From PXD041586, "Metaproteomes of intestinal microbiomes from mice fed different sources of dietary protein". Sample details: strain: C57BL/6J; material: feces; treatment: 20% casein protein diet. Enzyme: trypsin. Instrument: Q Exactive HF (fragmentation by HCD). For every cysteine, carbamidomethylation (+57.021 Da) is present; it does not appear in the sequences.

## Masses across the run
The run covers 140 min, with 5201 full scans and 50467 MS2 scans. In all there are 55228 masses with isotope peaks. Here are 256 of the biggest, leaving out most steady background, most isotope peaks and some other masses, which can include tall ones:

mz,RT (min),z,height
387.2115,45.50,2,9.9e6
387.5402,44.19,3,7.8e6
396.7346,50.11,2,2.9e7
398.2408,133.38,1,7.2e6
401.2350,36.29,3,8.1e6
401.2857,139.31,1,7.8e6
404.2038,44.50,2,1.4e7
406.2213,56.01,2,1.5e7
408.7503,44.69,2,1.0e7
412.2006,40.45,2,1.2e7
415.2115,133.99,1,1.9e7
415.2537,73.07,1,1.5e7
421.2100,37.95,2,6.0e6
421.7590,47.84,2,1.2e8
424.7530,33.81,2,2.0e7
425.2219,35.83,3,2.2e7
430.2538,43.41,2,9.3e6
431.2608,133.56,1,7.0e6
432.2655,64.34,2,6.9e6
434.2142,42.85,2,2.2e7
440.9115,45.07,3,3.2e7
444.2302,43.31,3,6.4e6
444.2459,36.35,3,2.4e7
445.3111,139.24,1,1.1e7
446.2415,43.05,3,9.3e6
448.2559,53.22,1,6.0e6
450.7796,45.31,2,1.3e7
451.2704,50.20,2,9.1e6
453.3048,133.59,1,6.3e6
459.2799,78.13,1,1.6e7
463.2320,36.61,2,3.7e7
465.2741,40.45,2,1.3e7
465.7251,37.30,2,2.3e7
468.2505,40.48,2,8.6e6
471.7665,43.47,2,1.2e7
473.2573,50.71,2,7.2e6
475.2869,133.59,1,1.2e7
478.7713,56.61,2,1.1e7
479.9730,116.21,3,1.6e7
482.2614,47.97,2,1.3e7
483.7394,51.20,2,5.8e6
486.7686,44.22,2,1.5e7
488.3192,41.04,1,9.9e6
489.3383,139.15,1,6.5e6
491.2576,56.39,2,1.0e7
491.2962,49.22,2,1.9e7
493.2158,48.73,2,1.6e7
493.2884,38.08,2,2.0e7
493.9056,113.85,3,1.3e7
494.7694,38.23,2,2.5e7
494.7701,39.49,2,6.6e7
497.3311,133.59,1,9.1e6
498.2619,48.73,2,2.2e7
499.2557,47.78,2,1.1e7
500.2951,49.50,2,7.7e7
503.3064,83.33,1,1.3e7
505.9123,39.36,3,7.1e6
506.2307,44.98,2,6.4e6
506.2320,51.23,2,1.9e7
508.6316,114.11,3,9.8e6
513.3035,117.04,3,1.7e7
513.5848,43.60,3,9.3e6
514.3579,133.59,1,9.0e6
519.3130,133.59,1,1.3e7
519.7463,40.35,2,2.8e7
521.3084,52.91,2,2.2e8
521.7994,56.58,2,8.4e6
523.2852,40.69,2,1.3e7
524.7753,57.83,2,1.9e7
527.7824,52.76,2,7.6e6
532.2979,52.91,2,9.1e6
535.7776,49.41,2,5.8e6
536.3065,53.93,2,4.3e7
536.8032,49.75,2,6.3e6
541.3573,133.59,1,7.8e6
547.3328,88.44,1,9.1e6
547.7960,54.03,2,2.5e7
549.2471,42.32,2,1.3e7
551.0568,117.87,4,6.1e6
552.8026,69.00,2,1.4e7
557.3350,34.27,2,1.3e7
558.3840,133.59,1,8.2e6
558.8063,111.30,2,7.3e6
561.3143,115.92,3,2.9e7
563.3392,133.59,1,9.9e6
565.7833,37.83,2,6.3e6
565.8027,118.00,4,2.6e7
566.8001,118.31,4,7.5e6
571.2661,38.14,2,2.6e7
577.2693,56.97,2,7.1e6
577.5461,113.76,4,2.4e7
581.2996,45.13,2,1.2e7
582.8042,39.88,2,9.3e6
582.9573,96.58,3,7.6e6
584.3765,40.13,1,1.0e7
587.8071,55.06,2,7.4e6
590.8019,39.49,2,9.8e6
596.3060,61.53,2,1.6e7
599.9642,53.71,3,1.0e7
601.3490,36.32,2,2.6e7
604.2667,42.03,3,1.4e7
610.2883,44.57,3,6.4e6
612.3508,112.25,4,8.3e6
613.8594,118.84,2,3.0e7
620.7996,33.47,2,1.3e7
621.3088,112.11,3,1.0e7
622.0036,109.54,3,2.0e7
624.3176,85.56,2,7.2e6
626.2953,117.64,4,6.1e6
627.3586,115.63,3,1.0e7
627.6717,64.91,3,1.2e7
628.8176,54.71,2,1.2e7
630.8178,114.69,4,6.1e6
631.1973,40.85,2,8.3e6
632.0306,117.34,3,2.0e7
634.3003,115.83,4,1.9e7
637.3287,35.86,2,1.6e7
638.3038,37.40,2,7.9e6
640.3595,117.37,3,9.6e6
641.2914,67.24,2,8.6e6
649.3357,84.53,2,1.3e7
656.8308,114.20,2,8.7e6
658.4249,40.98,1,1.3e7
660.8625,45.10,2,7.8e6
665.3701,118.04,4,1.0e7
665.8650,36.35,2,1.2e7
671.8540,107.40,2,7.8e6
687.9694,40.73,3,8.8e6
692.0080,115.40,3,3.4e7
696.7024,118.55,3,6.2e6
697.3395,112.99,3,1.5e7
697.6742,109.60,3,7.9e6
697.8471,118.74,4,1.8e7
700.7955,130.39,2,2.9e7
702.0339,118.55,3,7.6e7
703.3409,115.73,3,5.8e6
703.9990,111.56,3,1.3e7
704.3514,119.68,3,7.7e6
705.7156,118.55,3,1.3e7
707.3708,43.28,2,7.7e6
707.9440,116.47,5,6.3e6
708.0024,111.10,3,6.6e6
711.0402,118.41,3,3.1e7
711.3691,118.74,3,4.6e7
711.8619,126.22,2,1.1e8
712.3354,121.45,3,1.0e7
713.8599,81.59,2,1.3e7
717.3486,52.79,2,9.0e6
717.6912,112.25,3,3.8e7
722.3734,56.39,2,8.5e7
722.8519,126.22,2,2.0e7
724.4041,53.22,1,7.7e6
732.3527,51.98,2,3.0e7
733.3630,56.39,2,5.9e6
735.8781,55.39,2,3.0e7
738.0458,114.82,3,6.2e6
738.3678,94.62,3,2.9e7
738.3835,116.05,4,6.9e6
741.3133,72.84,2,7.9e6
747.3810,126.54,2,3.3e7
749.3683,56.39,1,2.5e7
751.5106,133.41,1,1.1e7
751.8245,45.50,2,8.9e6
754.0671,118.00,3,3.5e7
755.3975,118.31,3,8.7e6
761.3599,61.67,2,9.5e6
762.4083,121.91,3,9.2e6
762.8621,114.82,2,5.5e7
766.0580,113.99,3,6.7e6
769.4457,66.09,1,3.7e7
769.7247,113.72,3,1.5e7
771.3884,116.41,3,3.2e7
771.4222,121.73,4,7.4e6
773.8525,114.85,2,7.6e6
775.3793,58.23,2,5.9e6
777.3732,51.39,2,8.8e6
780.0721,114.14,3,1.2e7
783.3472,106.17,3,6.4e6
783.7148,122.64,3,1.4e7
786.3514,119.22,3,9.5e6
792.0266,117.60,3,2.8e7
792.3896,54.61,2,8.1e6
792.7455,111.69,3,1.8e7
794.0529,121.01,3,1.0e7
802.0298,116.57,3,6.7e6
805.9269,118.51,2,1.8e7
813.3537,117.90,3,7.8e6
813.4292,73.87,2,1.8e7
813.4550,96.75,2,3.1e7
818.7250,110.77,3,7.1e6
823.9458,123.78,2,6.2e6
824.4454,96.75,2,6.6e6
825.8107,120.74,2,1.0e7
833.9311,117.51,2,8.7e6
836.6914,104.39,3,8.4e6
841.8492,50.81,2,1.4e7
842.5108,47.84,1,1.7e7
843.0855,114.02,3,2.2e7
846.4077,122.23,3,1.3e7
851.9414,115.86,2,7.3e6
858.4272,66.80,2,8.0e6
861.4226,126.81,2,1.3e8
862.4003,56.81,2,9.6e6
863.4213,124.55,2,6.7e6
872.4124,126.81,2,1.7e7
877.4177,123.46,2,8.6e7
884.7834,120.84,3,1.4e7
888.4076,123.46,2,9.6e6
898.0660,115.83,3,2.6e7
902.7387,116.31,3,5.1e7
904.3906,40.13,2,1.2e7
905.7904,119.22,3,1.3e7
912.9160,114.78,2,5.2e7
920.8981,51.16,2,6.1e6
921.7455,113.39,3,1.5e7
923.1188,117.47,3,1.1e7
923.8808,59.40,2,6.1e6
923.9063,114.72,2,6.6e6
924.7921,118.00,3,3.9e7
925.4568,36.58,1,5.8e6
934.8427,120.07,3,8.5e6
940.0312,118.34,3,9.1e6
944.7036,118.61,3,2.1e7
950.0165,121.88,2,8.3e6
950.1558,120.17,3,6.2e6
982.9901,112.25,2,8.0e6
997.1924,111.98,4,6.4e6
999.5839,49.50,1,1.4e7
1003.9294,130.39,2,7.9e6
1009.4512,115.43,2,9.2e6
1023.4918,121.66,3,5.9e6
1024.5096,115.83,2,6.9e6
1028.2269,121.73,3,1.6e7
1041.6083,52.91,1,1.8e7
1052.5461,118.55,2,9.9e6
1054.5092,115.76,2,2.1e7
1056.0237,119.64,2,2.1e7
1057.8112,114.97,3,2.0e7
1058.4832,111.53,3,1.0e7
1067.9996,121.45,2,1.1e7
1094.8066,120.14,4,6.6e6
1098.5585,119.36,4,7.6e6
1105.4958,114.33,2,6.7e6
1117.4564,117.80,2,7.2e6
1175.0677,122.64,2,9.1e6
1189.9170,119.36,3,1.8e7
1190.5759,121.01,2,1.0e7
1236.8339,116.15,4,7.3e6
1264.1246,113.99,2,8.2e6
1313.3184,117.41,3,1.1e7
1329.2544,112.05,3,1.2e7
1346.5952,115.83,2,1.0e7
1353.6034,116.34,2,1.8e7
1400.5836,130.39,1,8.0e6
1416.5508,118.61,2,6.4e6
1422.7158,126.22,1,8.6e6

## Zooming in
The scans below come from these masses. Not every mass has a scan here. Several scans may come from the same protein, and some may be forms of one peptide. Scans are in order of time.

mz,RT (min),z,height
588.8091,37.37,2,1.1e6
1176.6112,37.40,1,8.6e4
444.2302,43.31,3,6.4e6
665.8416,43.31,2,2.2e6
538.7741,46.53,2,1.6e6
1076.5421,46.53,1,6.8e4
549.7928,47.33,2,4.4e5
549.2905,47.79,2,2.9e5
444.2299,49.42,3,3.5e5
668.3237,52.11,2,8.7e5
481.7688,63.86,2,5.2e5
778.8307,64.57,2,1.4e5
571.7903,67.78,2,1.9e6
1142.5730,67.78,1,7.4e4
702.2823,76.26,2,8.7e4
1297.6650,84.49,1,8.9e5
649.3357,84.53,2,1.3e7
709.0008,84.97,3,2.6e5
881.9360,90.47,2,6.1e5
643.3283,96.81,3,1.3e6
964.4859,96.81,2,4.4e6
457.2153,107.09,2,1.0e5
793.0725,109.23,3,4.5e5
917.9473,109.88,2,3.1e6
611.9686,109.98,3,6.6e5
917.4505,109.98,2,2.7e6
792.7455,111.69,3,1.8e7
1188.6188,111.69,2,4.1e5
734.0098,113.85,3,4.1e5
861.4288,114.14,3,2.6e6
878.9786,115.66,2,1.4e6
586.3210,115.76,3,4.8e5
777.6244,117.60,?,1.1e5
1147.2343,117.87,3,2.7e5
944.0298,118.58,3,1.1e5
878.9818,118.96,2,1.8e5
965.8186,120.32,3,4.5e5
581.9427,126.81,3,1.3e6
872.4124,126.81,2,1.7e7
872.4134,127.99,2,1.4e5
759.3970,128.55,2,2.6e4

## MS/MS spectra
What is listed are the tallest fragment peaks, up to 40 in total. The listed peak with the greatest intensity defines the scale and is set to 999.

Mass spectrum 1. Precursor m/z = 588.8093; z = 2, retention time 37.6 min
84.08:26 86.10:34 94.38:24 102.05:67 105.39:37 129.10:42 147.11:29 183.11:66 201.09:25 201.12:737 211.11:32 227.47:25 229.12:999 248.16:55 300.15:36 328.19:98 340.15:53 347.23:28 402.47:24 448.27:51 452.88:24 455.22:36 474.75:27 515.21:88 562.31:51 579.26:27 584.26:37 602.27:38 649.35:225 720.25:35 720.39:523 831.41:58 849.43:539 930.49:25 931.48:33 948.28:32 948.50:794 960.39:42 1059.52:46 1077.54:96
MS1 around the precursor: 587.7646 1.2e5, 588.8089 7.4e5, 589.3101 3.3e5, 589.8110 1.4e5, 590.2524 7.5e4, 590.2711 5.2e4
Leading candidate: VEVEASNTVTK
P(correct): 99%
Protein: Cadherin-related family member 5 (Cdhr5, Q8VHF2, Mus musculus)
Matched peaks: imm K-NH3 at 84.08; imm E at 102.05; y1-H2O at 129.10; y1 at 147.11; a2 at 201.12; b2-H2O at 211.11; b2 at 229.12; y2 at 248.16; internal VEA at 300.15; b3 at 328.19; y3 at 347.23; y4 at 448.27; y9++ at 474.75; y5 at 562.31; y6 at 649.35; y7 at 720.39; y8 at 849.43; y9-H2O at 930.49; y9-NH3 at 931.48; y9 at 948.50; y10-H2O at 1059.52; y10 at 1077.54

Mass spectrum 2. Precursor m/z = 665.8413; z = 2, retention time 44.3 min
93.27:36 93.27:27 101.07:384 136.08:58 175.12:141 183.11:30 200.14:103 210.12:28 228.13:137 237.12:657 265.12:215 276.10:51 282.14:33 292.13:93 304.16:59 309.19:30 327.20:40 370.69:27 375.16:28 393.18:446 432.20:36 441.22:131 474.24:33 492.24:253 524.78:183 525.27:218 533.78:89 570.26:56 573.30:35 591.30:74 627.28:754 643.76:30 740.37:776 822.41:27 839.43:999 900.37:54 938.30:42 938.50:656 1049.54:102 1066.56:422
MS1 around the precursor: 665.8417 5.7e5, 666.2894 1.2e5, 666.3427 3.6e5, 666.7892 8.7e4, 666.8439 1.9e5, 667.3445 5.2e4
Leading candidate: TYQVVLGEHER
P(correct): 99%
Protein: Chymotrypsin-like elastase family member 3B (Cela3b, Q9CQ52, Mus musculus)
Matched peaks: imm Q at 101.07; imm Y at 136.08; y1 at 175.12; internal QV-CO at 200.14; internal QV at 228.13; a2 at 237.12; b2 at 265.12; internal YQ at 292.13; y2 at 304.16; internal QVV at 327.20; y6++ at 370.69; b3 at 393.18; y3 at 441.22; b4-H2O at 474.24; b4 at 492.24; y9-H2O++ at 524.78; y9-NH3++ at 525.27; y9++ at 533.78; y4 at 570.26; b5-H2O at 573.30; y5 at 627.28; y6 at 740.37; y7-NH3 at 822.41; y7 at 839.43; y8 at 938.50; y9-NH3 at 1049.54; y9 at 1066.56

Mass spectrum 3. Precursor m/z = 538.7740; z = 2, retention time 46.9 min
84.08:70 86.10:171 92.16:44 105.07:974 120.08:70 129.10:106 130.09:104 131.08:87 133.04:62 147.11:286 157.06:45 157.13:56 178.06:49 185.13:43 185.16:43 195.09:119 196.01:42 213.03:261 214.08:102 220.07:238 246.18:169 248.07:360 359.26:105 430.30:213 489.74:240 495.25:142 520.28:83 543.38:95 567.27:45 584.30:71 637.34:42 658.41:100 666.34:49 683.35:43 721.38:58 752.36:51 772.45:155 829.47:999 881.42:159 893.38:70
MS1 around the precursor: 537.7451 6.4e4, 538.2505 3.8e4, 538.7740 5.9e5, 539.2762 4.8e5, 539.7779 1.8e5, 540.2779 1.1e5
Leading candidate: SCGNDIALVK
P(correct): 99%
Protein: Chymotrypsin-like elastase family member 3B (Cela3b, Q9CQ52, Mus musculus)
Matched peaks: imm K-NH3 at 84.08; imm L/I at 86.10; y1-H2O at 129.10; y1-NH3 at 130.09; imm C(cam) at 133.04; y1 at 147.11; internal IA-CO at 157.13; internal IA at 185.13; a2 at 220.07; y2 at 246.18; b2 at 248.07; y3 at 359.26; y4 at 430.30; y9++ at 495.25; y5 at 543.38; y6 at 658.41; y7 at 772.45; y8 at 829.47

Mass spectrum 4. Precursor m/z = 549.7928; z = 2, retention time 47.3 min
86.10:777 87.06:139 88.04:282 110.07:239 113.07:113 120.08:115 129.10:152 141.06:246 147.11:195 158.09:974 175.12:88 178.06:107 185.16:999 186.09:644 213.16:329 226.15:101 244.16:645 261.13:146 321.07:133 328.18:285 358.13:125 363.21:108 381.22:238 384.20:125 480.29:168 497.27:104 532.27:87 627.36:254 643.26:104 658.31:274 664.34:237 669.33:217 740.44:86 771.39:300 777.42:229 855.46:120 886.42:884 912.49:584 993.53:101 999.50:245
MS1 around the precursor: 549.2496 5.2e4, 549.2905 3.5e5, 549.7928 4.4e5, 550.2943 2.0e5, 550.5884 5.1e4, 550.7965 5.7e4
Leading candidate: VLDINDNAPK
P(correct): 99%
Protein: Cadherin-related family member 5 (Cdhr5, Q8VHF2, Mus musculus) (or a close relative)
Matched peaks: imm L/I at 86.10; imm N at 87.06; imm D at 88.04; y1-H2O at 129.10; y1 at 147.11; internal NA-CO at 158.09; a2 at 185.16; internal NA at 186.09; b2 at 213.16; y2-H2O at 226.15; y2 at 244.16; b3 at 328.18; y6 at 658.31; y7 at 771.39; y8 at 886.42; y9 at 999.50

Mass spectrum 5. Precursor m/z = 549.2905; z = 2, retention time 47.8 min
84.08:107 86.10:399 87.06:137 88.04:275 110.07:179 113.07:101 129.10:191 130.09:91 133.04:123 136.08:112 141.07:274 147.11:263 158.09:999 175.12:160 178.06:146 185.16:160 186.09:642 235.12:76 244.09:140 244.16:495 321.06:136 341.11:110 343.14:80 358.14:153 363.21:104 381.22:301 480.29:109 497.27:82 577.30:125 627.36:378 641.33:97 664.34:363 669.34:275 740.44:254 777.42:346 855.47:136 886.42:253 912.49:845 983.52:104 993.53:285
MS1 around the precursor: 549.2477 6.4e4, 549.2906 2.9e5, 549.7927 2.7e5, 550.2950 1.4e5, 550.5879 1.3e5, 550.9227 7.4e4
Leading candidate: NAGDLFVHPK
P(correct): 99%
Protein: Chymotrypsin-like elastase family member 3B (Cela3b, Q9CQ52, Mus musculus)
Matched peaks: imm K-NH3 at 84.08; imm L/I at 86.10; a1 at 87.06; imm D at 88.04; imm H at 110.07; y1-H2O at 129.10; y1-NH3 at 130.09; y1 at 147.11; a2 at 158.09; b2 at 186.09; internal HP at 235.12; internal AGD at 244.09; y2 at 244.16; b4-NH3 at 341.11; b4 at 358.14; y3-H2O at 363.21; y3 at 381.22; y4 at 480.29; y5 at 627.36; y6 at 740.44; y7 at 855.47; y8 at 912.49; y9 at 983.52

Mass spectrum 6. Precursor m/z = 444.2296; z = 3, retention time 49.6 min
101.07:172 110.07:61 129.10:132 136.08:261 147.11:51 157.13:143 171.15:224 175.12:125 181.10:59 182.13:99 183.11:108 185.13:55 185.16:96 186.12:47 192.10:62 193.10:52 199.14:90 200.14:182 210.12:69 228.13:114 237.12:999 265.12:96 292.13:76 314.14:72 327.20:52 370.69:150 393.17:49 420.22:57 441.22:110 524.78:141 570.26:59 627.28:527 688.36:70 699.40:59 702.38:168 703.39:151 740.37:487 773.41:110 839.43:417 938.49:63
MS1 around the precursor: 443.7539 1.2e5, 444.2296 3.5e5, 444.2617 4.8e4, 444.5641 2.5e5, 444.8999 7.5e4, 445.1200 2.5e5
The same neutral mass as scan 2, in a different charge state, but 5 min later. The peaks in common include scan 2's y1, y3, y4, y5, y6, y6++, y7 and y8.
Leading candidate: TYQVVLGEHER
P(correct): 99%
Protein: Chymotrypsin-like elastase family member 3B (Cela3b, Q9CQ52, Mus musculus)
Matched peaks: imm Q at 101.07; imm H at 110.07; imm Y at 136.08; internal VV-CO at 171.15; y1 at 175.12; internal VV at 199.14; internal QV-CO at 200.14; internal QV at 228.13; a2 at 237.12; b2 at 265.12; internal YQ at 292.13; y5++ at 314.14; internal QVV at 327.20; y6++ at 370.69; b3 at 393.17; y7++ at 420.22; y3 at 441.22; y9-H2O++ at 524.78; y4 at 570.26; y5 at 627.28; y6 at 740.37; y7 at 839.43; y8 at 938.49

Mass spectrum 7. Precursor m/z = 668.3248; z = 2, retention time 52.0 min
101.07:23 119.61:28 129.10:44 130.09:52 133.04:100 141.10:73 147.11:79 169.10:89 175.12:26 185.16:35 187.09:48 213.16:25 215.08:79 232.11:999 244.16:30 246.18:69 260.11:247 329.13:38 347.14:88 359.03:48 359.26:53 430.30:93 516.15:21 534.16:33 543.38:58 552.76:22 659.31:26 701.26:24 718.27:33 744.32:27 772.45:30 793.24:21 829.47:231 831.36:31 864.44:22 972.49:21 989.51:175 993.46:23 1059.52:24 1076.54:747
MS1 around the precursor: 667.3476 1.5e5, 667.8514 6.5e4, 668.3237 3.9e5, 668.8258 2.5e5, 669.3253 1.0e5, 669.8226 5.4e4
Compared with scan 3, the neutral mass is about 259.10 Da heavier. Recurring here: scan 3's y1, y2, y3, y4, y5, y7 and y8.
Leading candidate: CVSCGNDIALVK
P(correct): 99%
Protein: Chymotrypsin-like elastase family member 3B (Cela3b, Q9CQ52, Mus musculus)
Matched peaks: y1-H2O at 129.10; y1-NH3 at 130.09; a1 at 133.04; y1 at 147.11; internal LV-CO at 185.16; internal LV at 213.16; a2 at 232.11; y2 at 246.18; b2 at 260.11; b3-H2O at 329.13; b3 at 347.14; y3 at 359.26; y4 at 430.30; y5 at 543.38; precursor-H2O++ at 659.31; y7 at 772.45; y8 at 829.47; y9-NH3 at 972.49; y9 at 989.51; y10-NH3 at 1059.52; y10 at 1076.54

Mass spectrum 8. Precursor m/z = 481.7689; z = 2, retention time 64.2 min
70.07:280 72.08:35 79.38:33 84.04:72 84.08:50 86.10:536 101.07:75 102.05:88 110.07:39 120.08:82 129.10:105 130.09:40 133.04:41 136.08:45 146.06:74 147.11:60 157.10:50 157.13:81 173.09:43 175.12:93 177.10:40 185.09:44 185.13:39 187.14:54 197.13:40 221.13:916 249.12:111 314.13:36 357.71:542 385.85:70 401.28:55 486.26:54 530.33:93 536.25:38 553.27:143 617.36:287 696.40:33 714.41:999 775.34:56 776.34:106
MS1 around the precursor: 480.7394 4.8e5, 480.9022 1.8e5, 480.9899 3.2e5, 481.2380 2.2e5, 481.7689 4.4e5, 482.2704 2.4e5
Leading candidate: TFPSEILR
P(correct): 98%
Protein: Cadherin-related family member 5 (Cdhr5, Q8VHF2, Mus musculus)
Matched peaks: imm P at 70.07; imm E-H2O at 84.04; imm L/I at 86.10; imm E at 102.05; imm F at 120.08; internal PS-CO at 157.10; y1 at 175.12; internal PS at 185.09; a2 at 221.13; b2 at 249.12; internal PSE at 314.13; y6++ at 357.71; y3 at 401.28; y4 at 530.33; y5 at 617.36; y6-H2O at 696.40; y6 at 714.41

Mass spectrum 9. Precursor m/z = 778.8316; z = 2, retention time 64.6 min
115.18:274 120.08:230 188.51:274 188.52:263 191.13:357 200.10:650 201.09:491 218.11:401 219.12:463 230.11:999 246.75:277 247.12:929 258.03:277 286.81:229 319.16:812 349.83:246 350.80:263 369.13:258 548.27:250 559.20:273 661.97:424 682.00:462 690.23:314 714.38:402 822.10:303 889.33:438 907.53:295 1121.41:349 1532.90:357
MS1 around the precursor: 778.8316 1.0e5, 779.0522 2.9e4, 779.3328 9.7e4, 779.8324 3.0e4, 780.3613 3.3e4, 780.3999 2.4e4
Leading candidate: ADQEDMAQYSVTQA
P(correct): 90%
Protein: Cadherin-related family member 5 (Cdhr5, Q8VHF2, Mus musculus)
Matched peaks: y2-H2O at 200.10; y2-NH3 at 201.09; y2 at 218.11; y3 at 319.16; b5 at 559.20; b8 at 889.33; b10-H2O at 1121.41

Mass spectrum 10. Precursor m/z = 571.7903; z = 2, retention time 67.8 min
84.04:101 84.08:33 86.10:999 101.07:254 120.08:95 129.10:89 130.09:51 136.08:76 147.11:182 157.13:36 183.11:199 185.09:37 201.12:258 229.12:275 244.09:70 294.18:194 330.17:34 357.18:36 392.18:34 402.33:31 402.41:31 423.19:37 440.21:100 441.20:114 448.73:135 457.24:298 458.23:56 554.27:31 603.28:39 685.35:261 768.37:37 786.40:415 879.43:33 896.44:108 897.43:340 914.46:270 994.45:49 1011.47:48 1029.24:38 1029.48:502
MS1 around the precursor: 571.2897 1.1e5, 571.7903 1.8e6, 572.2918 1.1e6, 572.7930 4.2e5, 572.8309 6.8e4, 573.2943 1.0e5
Leading candidate: LDQTLDYFK
P(correct): 99%
Protein: Cadherin-related family member 5 (Cdhr5, Q8VHF2, Mus musculus)
Matched peaks: imm Q-NH3 at 84.04; imm K-NH3 at 84.08; imm L/I at 86.10; imm Q at 101.07; imm F at 120.08; y1-H2O at 129.10; y1-NH3 at 130.09; imm Y at 136.08; y1 at 147.11; a2 at 201.12; b2 at 229.12; internal DQ at 244.09; y2 at 294.18; internal TLD at 330.17; b3 at 357.18; internal LDY at 392.18; b4-H2O at 440.21; b4-NH3 at 441.20; y7-H2O++ at 448.73; y3 at 457.24; y5 at 685.35; y6 at 786.40; y7-NH3 at 897.43; y7 at 914.46; y8-H2O at 1011.47; y8 at 1029.48

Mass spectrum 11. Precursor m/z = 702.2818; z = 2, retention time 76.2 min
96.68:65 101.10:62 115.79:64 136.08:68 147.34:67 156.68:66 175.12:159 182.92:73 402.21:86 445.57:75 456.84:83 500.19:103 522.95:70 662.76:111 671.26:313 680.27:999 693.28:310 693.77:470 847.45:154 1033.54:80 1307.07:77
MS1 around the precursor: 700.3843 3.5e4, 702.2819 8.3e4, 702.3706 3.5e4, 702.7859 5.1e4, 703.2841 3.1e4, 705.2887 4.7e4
Leading candidate: no confident match

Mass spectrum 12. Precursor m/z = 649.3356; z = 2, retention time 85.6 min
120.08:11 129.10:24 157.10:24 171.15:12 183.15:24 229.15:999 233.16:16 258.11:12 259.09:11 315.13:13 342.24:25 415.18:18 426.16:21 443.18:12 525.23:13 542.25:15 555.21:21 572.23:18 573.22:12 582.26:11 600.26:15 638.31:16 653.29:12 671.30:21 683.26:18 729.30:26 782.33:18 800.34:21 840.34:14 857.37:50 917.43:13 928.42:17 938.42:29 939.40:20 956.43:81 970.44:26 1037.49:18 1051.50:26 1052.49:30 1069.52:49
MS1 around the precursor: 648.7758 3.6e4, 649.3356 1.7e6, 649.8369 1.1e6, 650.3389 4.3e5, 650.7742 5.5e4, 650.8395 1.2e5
Leading candidate: GVEEGQEQVIPI
P(correct): 99%
Protein: Chymotrypsin-like elastase family member 3B (Cela3b, Q9CQ52, Mus musculus)
Matched peaks: a2 at 129.10; b2 at 157.10; y2 at 229.15; internal QE at 258.11; internal EE at 259.09; internal EGQ at 315.13; y3 at 342.24; b4 at 415.18; internal GQEQ at 443.18; b6-H2O at 582.26; b6 at 600.26; b7 at 729.30; b8-NH3 at 840.34; b8 at 857.37; b9-H2O at 938.42; b9-NH3 at 939.40; b9 at 956.43; b10-H2O at 1051.50; b10-NH3 at 1052.49; b10 at 1069.52

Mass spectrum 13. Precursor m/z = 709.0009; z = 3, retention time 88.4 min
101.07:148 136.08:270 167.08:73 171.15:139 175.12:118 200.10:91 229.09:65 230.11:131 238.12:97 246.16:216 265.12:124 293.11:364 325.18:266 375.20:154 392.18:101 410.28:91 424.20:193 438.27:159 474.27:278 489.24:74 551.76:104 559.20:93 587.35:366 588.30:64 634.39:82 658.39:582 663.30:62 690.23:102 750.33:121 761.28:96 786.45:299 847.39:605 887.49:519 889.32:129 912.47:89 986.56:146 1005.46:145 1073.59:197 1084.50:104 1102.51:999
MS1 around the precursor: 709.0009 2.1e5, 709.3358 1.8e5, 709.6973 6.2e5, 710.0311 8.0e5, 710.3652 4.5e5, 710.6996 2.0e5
Relative to scan 9, the neutral mass is about 568.33 Da heavier. Recurring here: scan 9's b5. Moved by the same mass: that scan's y2 to 786.45 (y7 here), y3 to 887.49 (y8 here).
Leading candidate: ADQEDMAQYSVTQAIVEAR
P(correct): 99%
Protein: Cadherin-related family member 5 (Cdhr5, Q8VHF2, Mus musculus)
Matched peaks: imm Q at 101.07; imm Y at 136.08; y1 at 175.12; internal AQ at 200.10; internal TQ at 230.11; y2 at 246.16; y3 at 375.20; y4 at 474.27; b5 at 559.20; y5 at 587.35; y6 at 658.39; b6 at 690.23; b7 at 761.28; y7 at 786.45; y8 at 887.49; y9 at 986.56; y10 at 1073.59
Looks chimeric with: YEVPVPLNIPSAPSSTNEGR, charge 3, m/z 709.70; its peaks: b2 at 293.11; b3 at 392.18; b5 at 588.30; y6 at 663.30; y7 at 750.33; y8 at 847.39; y10 at 1005.46; y11 at 1102.51

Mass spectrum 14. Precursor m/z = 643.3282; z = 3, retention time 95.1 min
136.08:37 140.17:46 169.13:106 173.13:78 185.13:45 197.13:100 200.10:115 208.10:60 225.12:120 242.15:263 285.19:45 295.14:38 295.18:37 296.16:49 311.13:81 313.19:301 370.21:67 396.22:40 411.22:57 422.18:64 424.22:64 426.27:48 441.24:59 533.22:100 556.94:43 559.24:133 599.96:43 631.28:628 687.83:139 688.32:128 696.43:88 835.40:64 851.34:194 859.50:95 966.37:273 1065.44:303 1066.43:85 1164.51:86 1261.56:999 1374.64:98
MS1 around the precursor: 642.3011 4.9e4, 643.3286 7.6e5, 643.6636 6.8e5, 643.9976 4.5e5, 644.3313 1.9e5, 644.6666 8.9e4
Leading candidate: LQQALLPVVDYEHCSR
P(correct): 99%
Protein: Chymotrypsin-like elastase family member 3B (Cela3b, Q9CQ52, Mus musculus)
Matched peaks: imm Y at 136.08; internal PV-CO at 169.13; internal AL at 185.13; internal PV at 197.13; internal QA at 200.10; b2-NH3 at 225.12; b2 at 242.15; internal QAL at 313.19; b3 at 370.21; internal PVVD at 411.22; y3 at 422.18; b4-NH3 at 424.22; internal QALL at 426.27; b4 at 441.24; y8++ at 533.22; y4 at 559.24; y10++ at 631.28; y11++ at 687.83; y14-NH3++ at 835.40; y6 at 851.34; y7 at 966.37; y8 at 1065.44; y9 at 1164.51; y10 at 1261.56; y11 at 1374.64

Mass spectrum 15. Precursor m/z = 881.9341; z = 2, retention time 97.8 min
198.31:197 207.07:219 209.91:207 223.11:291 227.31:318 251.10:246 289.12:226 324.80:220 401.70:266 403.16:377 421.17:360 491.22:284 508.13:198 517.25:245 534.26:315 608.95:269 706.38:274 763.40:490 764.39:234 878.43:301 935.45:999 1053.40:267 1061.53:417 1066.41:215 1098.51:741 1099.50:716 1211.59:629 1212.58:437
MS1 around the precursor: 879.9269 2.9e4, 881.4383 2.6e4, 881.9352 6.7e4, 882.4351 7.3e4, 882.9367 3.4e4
Leading candidate: unknown

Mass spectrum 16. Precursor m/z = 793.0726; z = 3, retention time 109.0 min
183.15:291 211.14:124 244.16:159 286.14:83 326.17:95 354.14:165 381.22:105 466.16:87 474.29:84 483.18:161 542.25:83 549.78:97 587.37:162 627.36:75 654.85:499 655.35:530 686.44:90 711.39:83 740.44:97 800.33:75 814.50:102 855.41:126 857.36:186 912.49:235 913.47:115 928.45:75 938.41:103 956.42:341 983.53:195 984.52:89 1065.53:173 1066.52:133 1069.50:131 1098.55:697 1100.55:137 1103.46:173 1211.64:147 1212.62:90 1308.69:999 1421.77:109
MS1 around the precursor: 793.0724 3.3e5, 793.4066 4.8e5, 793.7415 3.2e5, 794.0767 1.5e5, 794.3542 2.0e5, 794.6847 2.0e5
Compared with scan 12, the neutral mass is about 1079.54 Da heavier. Shared peaks include scan 12's b8, b9 and b10. Moved by the same mass: that scan's y2 to 1308.69 (y12 here), y3 to 1421.77 (y13 here).
Leading candidate: GVEEGQEQVIPIN[+0.9840]AGDLFVHPK
P(correct): 98%
Protein: Chymotrypsin-like elastase family member 3B (Cela3b, Q9CQ52, Mus musculus)
Matched peaks: internal IP-CO at 183.15; internal IP at 211.14; y2 at 244.16; b3 at 286.14; internal PIN[+0.9840] at 326.17; y3 at 381.22; y10++ at 549.78; y5 at 627.36; y12++ at 654.85; y12++ isotope at 655.35; y13++ at 711.39; y6 at 740.44; b8 at 857.36; y8 at 912.49; b9-H2O at 938.41; b9 at 956.42; y9 at 983.53; b10 at 1069.50; y10 at 1098.55; y11 at 1211.64; y12 at 1308.69; y13 at 1421.77

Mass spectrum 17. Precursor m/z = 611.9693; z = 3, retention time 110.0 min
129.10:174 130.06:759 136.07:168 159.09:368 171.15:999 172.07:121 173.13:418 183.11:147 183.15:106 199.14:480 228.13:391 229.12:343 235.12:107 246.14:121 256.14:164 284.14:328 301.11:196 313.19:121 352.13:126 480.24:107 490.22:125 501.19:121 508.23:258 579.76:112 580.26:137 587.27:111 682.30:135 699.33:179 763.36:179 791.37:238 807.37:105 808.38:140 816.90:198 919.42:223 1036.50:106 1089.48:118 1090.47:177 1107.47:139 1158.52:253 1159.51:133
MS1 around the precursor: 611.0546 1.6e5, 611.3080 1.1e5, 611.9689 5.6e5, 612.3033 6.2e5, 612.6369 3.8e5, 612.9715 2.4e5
Leading candidate: VVNGEEAVPHSWPWQV
P(correct): 90%
Protein: Chymotrypsin-like elastase family member 3B (Cela3b, Q9CQ52, Mus musculus)
Matched peaks: imm W at 159.09; a2 at 171.15; b2 at 199.14; y2-H2O at 228.13; y2-NH3 at 229.12; y2 at 246.14; internal NGE at 301.11; b3 at 313.19; internal PHSW at 508.23; b7-NH3 at 682.30; b7 at 699.33; y8 at 1036.50

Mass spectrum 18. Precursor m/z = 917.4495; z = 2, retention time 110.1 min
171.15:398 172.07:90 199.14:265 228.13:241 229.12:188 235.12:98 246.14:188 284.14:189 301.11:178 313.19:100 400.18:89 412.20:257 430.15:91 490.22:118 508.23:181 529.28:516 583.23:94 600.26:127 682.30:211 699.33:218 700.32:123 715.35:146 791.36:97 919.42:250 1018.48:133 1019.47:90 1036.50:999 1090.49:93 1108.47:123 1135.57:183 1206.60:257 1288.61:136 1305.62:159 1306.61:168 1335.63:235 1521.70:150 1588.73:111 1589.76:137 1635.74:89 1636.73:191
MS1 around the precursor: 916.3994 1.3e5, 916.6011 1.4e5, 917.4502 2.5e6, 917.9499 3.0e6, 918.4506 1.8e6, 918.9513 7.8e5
The same neutral mass as scan 17, at another charge and at about the same time. The peaks in common include scan 17's b2, b3, b7, y2 and y8.
Leading candidate: VVNGEEAVPHSWPWQV
P(correct): 99%
Protein: Chymotrypsin-like elastase family member 3B (Cela3b, Q9CQ52, Mus musculus)
Matched peaks: a2 at 171.15; internal NG at 172.07; b2 at 199.14; y2-H2O at 228.13; y2-NH3 at 229.12; internal PH at 235.12; y2 at 246.14; internal WP at 284.14; internal NGE at 301.11; b3 at 313.19; internal VNGE at 400.18; internal PWQ at 412.20; internal NGEE at 430.15; internal PHSW at 508.23; y4 at 529.28; b7-NH3 at 682.30; b7 at 699.33; y5 at 715.35; internal PHSWPW at 791.36; y8-H2O at 1018.48; y8-NH3 at 1019.47; y8 at 1036.50; y9 at 1135.57; y10 at 1206.60; b12 at 1305.62; y11 at 1335.63; y13 at 1521.70; b14 at 1588.73; y14 at 1635.74

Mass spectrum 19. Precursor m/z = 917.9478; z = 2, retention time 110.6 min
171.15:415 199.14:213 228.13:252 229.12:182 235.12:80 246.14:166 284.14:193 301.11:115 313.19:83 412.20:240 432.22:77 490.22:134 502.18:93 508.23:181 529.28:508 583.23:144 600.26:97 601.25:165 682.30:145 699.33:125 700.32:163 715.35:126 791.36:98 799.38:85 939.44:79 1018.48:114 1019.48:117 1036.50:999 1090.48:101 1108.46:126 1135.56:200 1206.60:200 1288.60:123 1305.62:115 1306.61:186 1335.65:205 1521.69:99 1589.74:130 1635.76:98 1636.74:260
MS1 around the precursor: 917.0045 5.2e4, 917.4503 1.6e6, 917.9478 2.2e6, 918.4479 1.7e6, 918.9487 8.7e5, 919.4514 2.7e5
Leading candidate: EEQIEAVNSKCASLEK
P(correct): 90%
Protein: Myosin heavy chain, fast skeletal muscle (myhz1.3, B8A569, Danio rerio)
Matched peaks: b6-H2O at 682.30; b6 at 700.32; b7 at 799.38; y9-H2O at 1018.48; y9-NH3 at 1019.48; y9 at 1036.50; y10 at 1135.56; y11 at 1206.60; b11 at 1288.60; y12 at 1335.65

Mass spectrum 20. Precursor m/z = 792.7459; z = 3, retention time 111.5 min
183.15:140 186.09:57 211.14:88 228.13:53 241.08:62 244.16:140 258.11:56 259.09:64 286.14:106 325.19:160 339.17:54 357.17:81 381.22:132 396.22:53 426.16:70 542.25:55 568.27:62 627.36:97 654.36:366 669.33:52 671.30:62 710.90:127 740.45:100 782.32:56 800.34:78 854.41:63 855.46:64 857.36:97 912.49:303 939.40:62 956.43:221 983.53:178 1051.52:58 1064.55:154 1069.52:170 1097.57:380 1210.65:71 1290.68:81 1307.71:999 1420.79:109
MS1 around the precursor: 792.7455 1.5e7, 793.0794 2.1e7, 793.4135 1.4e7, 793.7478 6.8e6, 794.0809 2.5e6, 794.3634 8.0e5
Against scan 16, the neutral mass is about 0.98 Da lighter. Shared peaks include scan 16's b8, b9, b10, y2, y3, y5, y8 and y9. Shifted by that mass, divided by the ion's charge: that scan's y10 to 1097.57, y11 to 1210.65, y12 to 1307.71, y12++ to 654.36, y13 to 1420.79.
Leading candidate: GVEEGQEQVIPINAGDLFVHPK
P(correct): 99%
Protein: Chymotrypsin-like elastase family member 3B (Cela3b, Q9CQ52, Mus musculus)
Matched peaks: internal IP-CO at 183.15; internal GQ at 186.09; internal IP at 211.14; internal QV at 228.13; internal EE-H2O at 241.08; y2 at 244.16; internal QE at 258.11; internal EE at 259.09; b3 at 286.14; internal PIN at 325.19; internal EQV-H2O at 339.17; internal EQV at 357.17; y3 at 381.22; internal PINA at 396.22; internal PINAGD at 568.27; y5 at 627.36; y12++ at 654.36; y13++ at 710.90; y7 at 855.46; b8 at 857.36; y8 at 912.49; b9-NH3 at 939.40; b9 at 956.43; y9 at 983.53; b10 at 1069.52; y10 at 1097.57; y11 at 1210.65; y12-NH3 at 1290.68; y12 at 1307.71; y13 at 1420.79

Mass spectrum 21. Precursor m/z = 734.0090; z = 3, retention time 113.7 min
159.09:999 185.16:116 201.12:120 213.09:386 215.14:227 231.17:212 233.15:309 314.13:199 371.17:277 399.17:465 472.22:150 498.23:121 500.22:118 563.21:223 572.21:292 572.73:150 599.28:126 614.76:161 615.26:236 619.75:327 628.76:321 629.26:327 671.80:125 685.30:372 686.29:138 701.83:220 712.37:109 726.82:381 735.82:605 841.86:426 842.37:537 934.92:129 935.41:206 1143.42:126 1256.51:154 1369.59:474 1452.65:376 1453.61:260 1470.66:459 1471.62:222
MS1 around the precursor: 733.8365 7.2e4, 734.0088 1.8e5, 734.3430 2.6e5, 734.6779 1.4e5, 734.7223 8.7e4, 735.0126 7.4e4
Leading candidate: DGSFHHTCGGSLITPDWVLT
P(correct): 90%
Protein: Chymotrypsin-like elastase family member 3B (Cela3b, Q9CQ52, Mus musculus)
Matched peaks: imm W at 159.09; internal SL at 201.12; internal PD at 213.09; y2-H2O at 215.14; y2 at 233.15; internal TPD at 314.13; internal PDW at 399.17; internal PDWV at 498.23; internal TPDW at 500.22; b11-H2O++ at 563.21; b11++ at 572.21; b12-H2O++ at 619.75; b12++ at 628.76; b12++ isotope at 629.26; b13++ at 685.30; y6-H2O at 712.37; b14-H2O++ at 726.82; b14++ at 735.82; b16++ at 841.86; b16++ isotope at 842.37; b11 at 1143.42; b12 at 1256.51; b13 at 1369.59; b14 at 1470.66

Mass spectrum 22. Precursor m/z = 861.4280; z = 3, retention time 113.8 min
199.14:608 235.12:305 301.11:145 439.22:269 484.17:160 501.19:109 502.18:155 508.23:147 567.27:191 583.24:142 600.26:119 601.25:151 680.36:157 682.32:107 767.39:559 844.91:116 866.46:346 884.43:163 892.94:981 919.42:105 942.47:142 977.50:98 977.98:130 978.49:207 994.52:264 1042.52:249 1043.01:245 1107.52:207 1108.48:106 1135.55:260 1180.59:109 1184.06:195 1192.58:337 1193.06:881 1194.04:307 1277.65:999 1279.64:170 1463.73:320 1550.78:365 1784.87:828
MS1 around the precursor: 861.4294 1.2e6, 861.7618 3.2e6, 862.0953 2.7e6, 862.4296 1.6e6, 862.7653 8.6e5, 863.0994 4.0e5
Against scan 17, this peptide measures about 748.38 Da heavier. Shared peaks include scan 17's b2. Moved by the same mass: scan 17's y2 to 994.52 (y8 here), y8 to 1784.87 (y14 here).
Leading candidate: VVNGEEAVPHSWPWQVSLQYEK
P(correct): 99%
Protein: Chymotrypsin-like elastase family member 3B (Cela3b, Q9CQ52, Mus musculus)
Matched peaks: b2 at 199.14; internal PH at 235.12; internal NGE at 301.11; y3 at 439.22; internal PHSW at 508.23; y4 at 567.27; y5 at 680.36; y6 at 767.39; y7 at 866.46; y14-NH3++ at 884.43; y14++ at 892.94; y15++ at 942.47; y8-NH3 at 977.50; y8 at 994.52; y17++ at 1042.52; y19++ at 1135.55; y9 at 1180.59; y20-NH3++ at 1184.06; y10 at 1277.65; y11 at 1463.73; y14 at 1784.87

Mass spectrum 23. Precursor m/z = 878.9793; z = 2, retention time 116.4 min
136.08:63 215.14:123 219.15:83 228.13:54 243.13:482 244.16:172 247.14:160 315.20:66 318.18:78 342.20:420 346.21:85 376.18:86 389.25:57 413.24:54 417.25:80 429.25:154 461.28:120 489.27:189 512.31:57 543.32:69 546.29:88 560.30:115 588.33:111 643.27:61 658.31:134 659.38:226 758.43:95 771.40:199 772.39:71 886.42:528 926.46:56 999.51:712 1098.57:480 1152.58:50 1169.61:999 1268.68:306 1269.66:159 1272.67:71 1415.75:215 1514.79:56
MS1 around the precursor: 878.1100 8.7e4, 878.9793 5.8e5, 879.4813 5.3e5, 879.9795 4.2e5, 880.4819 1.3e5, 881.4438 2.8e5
Compared with scan 4, this peptide measures about 658.37 Da heavier. Recurring here: scan 4's y2, y6, y7, y8 and y9.
Leading candidate: LEVFVAVLDINDNAPK
P(correct): 99%
Protein: Cadherin-related family member 5 (Cdhr5, Q8VHF2, Mus musculus)
Matched peaks: a2 at 215.14; internal VF-CO at 219.15; internal IN at 228.13; b2 at 243.13; y2 at 244.16; internal VF at 247.14; y3 at 315.20; internal FVA at 318.18; b3 at 342.20; internal VFV at 346.21; internal EVF at 376.18; internal VFVA at 417.25; y4 at 429.25; a4 at 461.28; b4 at 489.27; b5 at 588.33; y6 at 658.31; y7 at 771.40; y8 at 886.42; y9 at 999.51; y10 at 1098.57; y11-NH3 at 1152.58; y11 at 1169.61; y12 at 1268.68; y13 at 1415.75

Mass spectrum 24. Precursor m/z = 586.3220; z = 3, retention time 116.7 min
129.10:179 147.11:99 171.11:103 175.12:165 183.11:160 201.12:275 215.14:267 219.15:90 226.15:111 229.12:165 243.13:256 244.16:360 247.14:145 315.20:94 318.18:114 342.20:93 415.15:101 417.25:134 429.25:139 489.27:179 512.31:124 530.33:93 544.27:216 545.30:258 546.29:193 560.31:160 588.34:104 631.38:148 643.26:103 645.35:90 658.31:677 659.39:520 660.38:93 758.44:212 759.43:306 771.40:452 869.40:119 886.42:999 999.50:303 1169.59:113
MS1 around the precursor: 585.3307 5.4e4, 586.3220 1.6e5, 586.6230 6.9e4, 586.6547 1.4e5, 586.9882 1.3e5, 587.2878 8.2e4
The same neutral mass as scan 23, in a different charge state and at about the same time. The peaks in common include scan 23's b5, y2, y3, y4, y6, y7, y8 and y9.
Leading candidate: LEVFVAVLDINDNAPK
P(correct): 99%
Protein: Cadherin-related family member 5 (Cdhr5, Q8VHF2, Mus musculus)
Matched peaks: y1-H2O at 129.10; y1 at 147.11; internal VA at 171.11; internal EV-CO at 201.12; a2 at 215.14; internal VF-CO at 219.15; y2-H2O at 226.15; internal EV at 229.12; b2 at 243.13; y2 at 244.16; internal VF at 247.14; y3 at 315.20; internal FVA at 318.18; b3 at 342.20; internal NDNA at 415.15; internal VFVA at 417.25; y4 at 429.25; b4 at 489.27; y5 at 544.27; b5 at 588.34; y6 at 658.31; b7 at 758.44; y7 at 771.40; y8-NH3 at 869.40; y8 at 886.42; y9 at 999.50

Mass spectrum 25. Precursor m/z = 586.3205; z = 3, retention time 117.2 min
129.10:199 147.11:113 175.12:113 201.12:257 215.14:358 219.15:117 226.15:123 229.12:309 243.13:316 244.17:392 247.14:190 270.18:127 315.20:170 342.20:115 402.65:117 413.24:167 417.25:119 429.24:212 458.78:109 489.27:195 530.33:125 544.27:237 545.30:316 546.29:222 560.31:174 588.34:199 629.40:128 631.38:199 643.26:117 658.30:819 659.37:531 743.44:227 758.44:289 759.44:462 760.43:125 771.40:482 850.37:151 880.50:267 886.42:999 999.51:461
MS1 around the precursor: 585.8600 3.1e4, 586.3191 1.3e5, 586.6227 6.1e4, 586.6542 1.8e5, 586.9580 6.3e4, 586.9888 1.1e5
The same neutral mass as scan 23, at another charge. Shared peaks include that scan's b4, b5, y2, y3, y4, y7, y8 and y9.
Leading candidate: LEVFVAVLDINDNAPK
P(correct): 99%
Protein: Cadherin-related family member 5 (Cdhr5, Q8VHF2, Mus musculus)
Matched peaks: y1-H2O at 129.10; y1 at 147.11; internal EV-CO at 201.12; a2 at 215.14; internal VF-CO at 219.15; y2-H2O at 226.15; internal EV at 229.12; b2 at 243.13; y2 at 244.17; internal VF at 247.14; internal VAV at 270.18; y3 at 315.20; b3 at 342.20; internal VFVA at 417.25; y4 at 429.24; b4 at 489.27; y5 at 544.27; b5 at 588.34; a6 at 631.38; b6 at 659.37; b7 at 758.44; y7 at 771.40; y8 at 886.42; y9 at 999.51

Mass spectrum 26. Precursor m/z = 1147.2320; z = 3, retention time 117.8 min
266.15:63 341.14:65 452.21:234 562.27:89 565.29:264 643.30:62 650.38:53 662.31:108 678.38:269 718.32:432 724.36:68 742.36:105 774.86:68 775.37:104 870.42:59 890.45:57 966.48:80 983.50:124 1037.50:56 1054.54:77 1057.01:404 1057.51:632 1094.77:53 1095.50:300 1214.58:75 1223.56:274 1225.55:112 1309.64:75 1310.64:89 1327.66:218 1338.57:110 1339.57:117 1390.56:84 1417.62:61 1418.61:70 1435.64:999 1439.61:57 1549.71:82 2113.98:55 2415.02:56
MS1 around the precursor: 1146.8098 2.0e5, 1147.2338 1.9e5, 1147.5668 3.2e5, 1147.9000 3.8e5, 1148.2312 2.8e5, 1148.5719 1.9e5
Leading candidate: SAQLGDAVQLACLPPAGEILPN[+0.9840]GAPCYISGWGR
P(correct): 90%
Protein: Chymotrypsin-like elastase family member 3B (Cela3b, Q9CQ52, Mus musculus)
Matched peaks: internal PPA at 266.15; internal PN[+0.9840]GA at 341.14; internal PPAGE at 452.21; y5 at 562.27; internal PPAGEI at 565.29; b7 at 643.30; y13++ at 718.32; b8-H2O at 724.36; b8 at 742.36; y14++ at 774.86; y14++ isotope at 775.37; b9 at 870.42; b10-NH3 at 966.48; b10 at 983.50; b11 at 1054.54; y20++ at 1057.01; y20++ isotope at 1057.51; y9 at 1095.50; b12 at 1214.58; y11 at 1223.56; b13-H2O at 1309.64; b13-NH3 at 1310.64; b13 at 1327.66; y12 at 1338.57; y12 isotope at 1339.57; y13-H2O at 1417.62; y13-NH3 at 1418.61; y13 at 1435.64

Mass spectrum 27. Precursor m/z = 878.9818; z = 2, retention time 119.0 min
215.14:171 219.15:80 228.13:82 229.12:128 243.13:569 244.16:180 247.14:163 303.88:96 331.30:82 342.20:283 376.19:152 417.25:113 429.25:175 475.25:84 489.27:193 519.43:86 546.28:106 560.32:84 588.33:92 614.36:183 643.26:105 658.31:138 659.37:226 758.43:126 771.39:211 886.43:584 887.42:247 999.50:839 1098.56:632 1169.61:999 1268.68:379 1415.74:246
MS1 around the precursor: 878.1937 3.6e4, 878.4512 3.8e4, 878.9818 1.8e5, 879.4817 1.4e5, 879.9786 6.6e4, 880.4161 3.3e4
Same neutral mass as scan 24, in a different charge state, but 2 min later. Shared peaks include that scan's b4, b5, y2, y4, y6, y7, y8 and y9.
Leading candidate: LEVFVAVLDINDNAPK
P(correct): 99%
Protein: Cadherin-related family member 5 (Cdhr5, Q8VHF2, Mus musculus)
Matched peaks: a2 at 215.14; internal VF-CO at 219.15; internal IN at 228.13; internal EV at 229.12; b2 at 243.13; y2 at 244.16; internal VF at 247.14; b3 at 342.20; internal EVF at 376.19; internal VFVA at 417.25; y4 at 429.25; internal EVFV at 475.25; b4 at 489.27; b5 at 588.33; y6 at 658.31; b6 at 659.37; y7 at 771.39; y8 at 886.43; y9 at 999.50; y10 at 1098.56; y11 at 1169.61; y12 at 1268.68; y13 at 1415.74

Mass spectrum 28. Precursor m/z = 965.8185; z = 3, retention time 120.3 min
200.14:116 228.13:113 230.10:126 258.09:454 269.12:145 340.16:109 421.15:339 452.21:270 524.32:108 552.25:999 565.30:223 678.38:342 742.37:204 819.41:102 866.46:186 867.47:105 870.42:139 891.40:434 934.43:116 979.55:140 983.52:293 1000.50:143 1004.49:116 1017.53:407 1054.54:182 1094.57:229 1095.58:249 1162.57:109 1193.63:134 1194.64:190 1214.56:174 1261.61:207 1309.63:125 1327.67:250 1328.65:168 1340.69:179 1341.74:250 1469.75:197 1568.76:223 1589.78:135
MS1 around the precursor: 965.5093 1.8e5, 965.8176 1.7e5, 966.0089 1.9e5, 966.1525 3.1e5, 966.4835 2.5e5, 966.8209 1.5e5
Compared with scan 26, this peptide measures about 544.24 Da lighter. Shared peaks include that scan's b8, b9, b10, b11, b12 and b13. Moved by the same mass: that scan's y13 to 891.40 (y8 here).
Leading candidate: SAQLGDAVQLACLPPAGEILPNGAPCYI
P(correct): 90%
Protein: Chymotrypsin-like elastase family member 3B (Cela3b, Q9CQ52, Mus musculus)
Matched peaks: b3-H2O at 269.12; internal PNGA at 340.16; internal PCY at 421.15; y4 at 552.25; internal PPAGEI at 565.30; b8 at 742.37; b9 at 870.42; y8 at 891.40; b10 at 983.52; y9 at 1004.49; b11 at 1054.54; b12 at 1214.56; b13-H2O at 1309.63; b13 at 1327.67; y15 at 1568.76

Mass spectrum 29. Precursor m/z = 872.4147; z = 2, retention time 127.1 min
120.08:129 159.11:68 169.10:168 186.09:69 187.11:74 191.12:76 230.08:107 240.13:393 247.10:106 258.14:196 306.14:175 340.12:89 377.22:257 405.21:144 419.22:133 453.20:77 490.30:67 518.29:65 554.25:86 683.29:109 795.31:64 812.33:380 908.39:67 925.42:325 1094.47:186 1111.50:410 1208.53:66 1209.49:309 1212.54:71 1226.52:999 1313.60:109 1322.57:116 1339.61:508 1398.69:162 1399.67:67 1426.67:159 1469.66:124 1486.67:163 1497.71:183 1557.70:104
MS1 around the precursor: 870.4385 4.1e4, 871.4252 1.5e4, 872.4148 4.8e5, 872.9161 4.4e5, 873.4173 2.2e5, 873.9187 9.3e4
Leading candidate: VSAFIDWIEETIANN and a sodium ion in place of a proton (+21.982 Da), position not fixed by the fragments
P(correct): 90%
Protein: Chymotrypsin-like elastase family member 3B (Cela3b, Q9CQ52, Mus musculus)
Matched peaks: imm F at 120.08; a2 at 159.11; b2-H2O at 169.10; internal AN at 186.09; b2 at 187.11; y2-NH3 at 230.08; b3-H2O at 240.13; y2 at 247.10; b3 at 258.14; internal SAF at 306.14; a4 at 377.22; b4 at 405.21; internal SAFI at 419.22; a5 at 490.30; b5 at 518.29; y6 at 683.29; y7-NH3 at 795.31; y7 at 812.33; y8-NH3 at 908.39; y8 at 925.42; y9-NH3 at 1094.47; y9 at 1111.50; y10-NH3 at 1209.49; b10 at 1212.54; y10 at 1226.52; b11 at 1313.60; y11-NH3 at 1322.57; y11 at 1339.61; a12 at 1398.69; b12 at 1426.67; y12-NH3 at 1469.66; y12 at 1486.67; b13 at 1497.71; y13 at 1557.70

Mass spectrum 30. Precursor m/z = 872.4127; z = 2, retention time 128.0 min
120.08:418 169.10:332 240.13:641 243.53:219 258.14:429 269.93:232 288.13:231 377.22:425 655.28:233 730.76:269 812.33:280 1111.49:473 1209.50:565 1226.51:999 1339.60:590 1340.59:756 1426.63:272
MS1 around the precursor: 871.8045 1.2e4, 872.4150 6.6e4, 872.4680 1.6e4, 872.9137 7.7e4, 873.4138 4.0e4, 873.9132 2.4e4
Leading candidate: VSAFIDWIEETIANN and a sodium ion in place of a proton (+21.982 Da), position not fixed by the fragments
P(correct): 40%
Protein: Chymotrypsin-like elastase family member 3B (Cela3b, Q9CQ52, Mus musculus), if the peptide is right
Matched peaks: imm F at 120.08; b2-H2O at 169.10; b3-H2O at 240.13; b3 at 258.14; y7 at 812.33; y9 at 1111.49; y10-NH3 at 1209.50; y10 at 1226.51; y11 at 1339.60

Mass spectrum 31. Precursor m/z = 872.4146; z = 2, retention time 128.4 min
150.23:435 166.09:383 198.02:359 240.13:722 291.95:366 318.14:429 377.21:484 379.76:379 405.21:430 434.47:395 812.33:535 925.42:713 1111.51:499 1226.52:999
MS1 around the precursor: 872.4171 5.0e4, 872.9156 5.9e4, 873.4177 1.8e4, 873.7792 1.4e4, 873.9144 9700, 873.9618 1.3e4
Leading candidate: VSAFIDWIEETIANN and a sodium ion in place of a proton (+21.982 Da), position not fixed by the fragments
P(correct): 40%
Protein: Chymotrypsin-like elastase family member 3B (Cela3b, Q9CQ52, Mus musculus), if the peptide is right
Matched peaks: b3-H2O at 240.13; y3 at 318.14; a4 at 377.21; b4 at 405.21; y7 at 812.33; y8 at 925.42; y9 at 1111.51; y10 at 1226.52

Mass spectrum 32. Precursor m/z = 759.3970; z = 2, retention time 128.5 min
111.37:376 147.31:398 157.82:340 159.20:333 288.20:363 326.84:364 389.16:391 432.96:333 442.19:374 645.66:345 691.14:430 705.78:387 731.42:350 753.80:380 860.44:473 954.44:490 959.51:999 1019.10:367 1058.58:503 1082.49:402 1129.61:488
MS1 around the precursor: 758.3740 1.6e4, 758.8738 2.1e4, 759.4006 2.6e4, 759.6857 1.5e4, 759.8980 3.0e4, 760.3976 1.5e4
Leading candidate: DTATAVVEIQVSER
P(correct): 90%
Protein: Cadherin-related family member 5 (Cdhr5, Q8VHF2, Mus musculus)
Matched peaks: b4 at 389.16; b5-H2O at 442.19; y7 at 860.44; y8 at 959.51; y9 at 1058.58; y10 at 1129.61

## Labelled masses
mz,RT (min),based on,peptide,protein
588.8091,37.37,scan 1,VEVEASNTVTK,Cdhr5
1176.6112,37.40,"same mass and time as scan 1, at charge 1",VEVEASNTVTK,Cdhr5
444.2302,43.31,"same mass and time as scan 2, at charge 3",TYQVVLGEHER,Cela3b
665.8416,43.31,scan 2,TYQVVLGEHER,Cela3b
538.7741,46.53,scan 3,SCGNDIALVK,Cela3b
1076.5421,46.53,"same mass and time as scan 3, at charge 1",SCGNDIALVK,Cela3b
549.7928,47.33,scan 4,VLDINDNAPK,Cdhr5 (or a close relative)
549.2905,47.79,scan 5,NAGDLFVHPK,Cela3b
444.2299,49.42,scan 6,TYQVVLGEHER,Cela3b
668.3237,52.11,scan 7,CVSCGNDIALVK,Cela3b
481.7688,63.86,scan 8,TFPSEILR,Cdhr5
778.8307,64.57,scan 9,ADQEDMAQYSVTQA,Cdhr5
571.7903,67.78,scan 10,LDQTLDYFK,Cdhr5
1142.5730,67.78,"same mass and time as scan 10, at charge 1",LDQTLDYFK,Cdhr5
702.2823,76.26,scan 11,unknown,-
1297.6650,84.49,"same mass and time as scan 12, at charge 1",GVEEGQEQVIPI,Cela3b
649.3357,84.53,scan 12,GVEEGQEQVIPI,Cela3b
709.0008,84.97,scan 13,ADQEDMAQYSVTQAIVEAR,Cdhr5
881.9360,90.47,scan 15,unknown,-
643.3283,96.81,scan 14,LQQALLPVVDYEHCSR,Cela3b
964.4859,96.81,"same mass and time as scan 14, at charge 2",LQQALLPVVDYEHCSR,Cela3b
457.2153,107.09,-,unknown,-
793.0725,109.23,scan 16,GVEEGQEQVIPIN[+0.9840]AGDLFVHPK,Cela3b
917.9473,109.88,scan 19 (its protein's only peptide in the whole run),EEQIEAVNSKCASLEK,myhz1.3 (rests on one peptide)
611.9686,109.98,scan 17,VVNGEEAVPHSWPWQV,Cela3b
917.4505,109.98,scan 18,VVNGEEAVPHSWPWQV,Cela3b
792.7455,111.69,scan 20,GVEEGQEQVIPINAGDLFVHPK,Cela3b
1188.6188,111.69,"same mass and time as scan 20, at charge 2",GVEEGQEQVIPINAGDLFVHPK,Cela3b
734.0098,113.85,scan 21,DGSFHHTCGGSLITPDWVLT,Cela3b
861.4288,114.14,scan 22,VVNGEEAVPHSWPWQVSLQYEK,Cela3b
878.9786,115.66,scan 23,LEVFVAVLDINDNAPK,Cdhr5
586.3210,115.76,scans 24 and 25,LEVFVAVLDINDNAPK,Cdhr5
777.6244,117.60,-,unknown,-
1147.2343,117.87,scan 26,SAQLGDAVQLACLPPAGEILPN[+0.9840]GAPCYISGWGR,Cela3b
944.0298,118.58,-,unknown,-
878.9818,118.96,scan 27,LEVFVAVLDINDNAPK,Cdhr5
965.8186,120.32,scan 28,SAQLGDAVQLACLPPAGEILPNGAPCYI,Cela3b
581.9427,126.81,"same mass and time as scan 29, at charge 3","VSAFIDWIEETIANN plus a sodium ion in place of a proton (+21.982 Da), site not determined",Cela3b
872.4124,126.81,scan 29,VSAFIDWIEETIANN with a sodium ion in place of a proton (+21.982 Da) (unlocalised),Cela3b
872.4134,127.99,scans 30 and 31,VSAFIDWIEETIANN + a sodium ion in place of a proton (+21.982 Da) (site open) (only a guess),"Cela3b, if the peptide is right"
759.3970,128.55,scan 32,DTATAVVEIQVSER,Cdhr5

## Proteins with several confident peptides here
- Scans 1, 4, 8, 9, 10, 13, 23, 24, 25, 27 and 32: 8 peptides of Cadherin-related family member 5 (Cdhr5, Q8VHF2, Mus musculus). These scans cover residues 111-126, 190-198, 330-348, 380-387 and 433-457 of its 831 residues. 1 of the peptides could also come from a close relative.
- Scans 2, 3, 5, 6, 7, 12, 14, 16, 17, 18, 20, 21, 22, 26, 28 and 29: 13 peptides of Chymotrypsin-like elastase family member 3B (Cela3b, Q9CQ52, Mus musculus). These scans cover residues 28-69, 79-111, 116-127, 131-163, 174-189 and 255-269 of its 269 residues. Scans 30 and 31 may belong here too.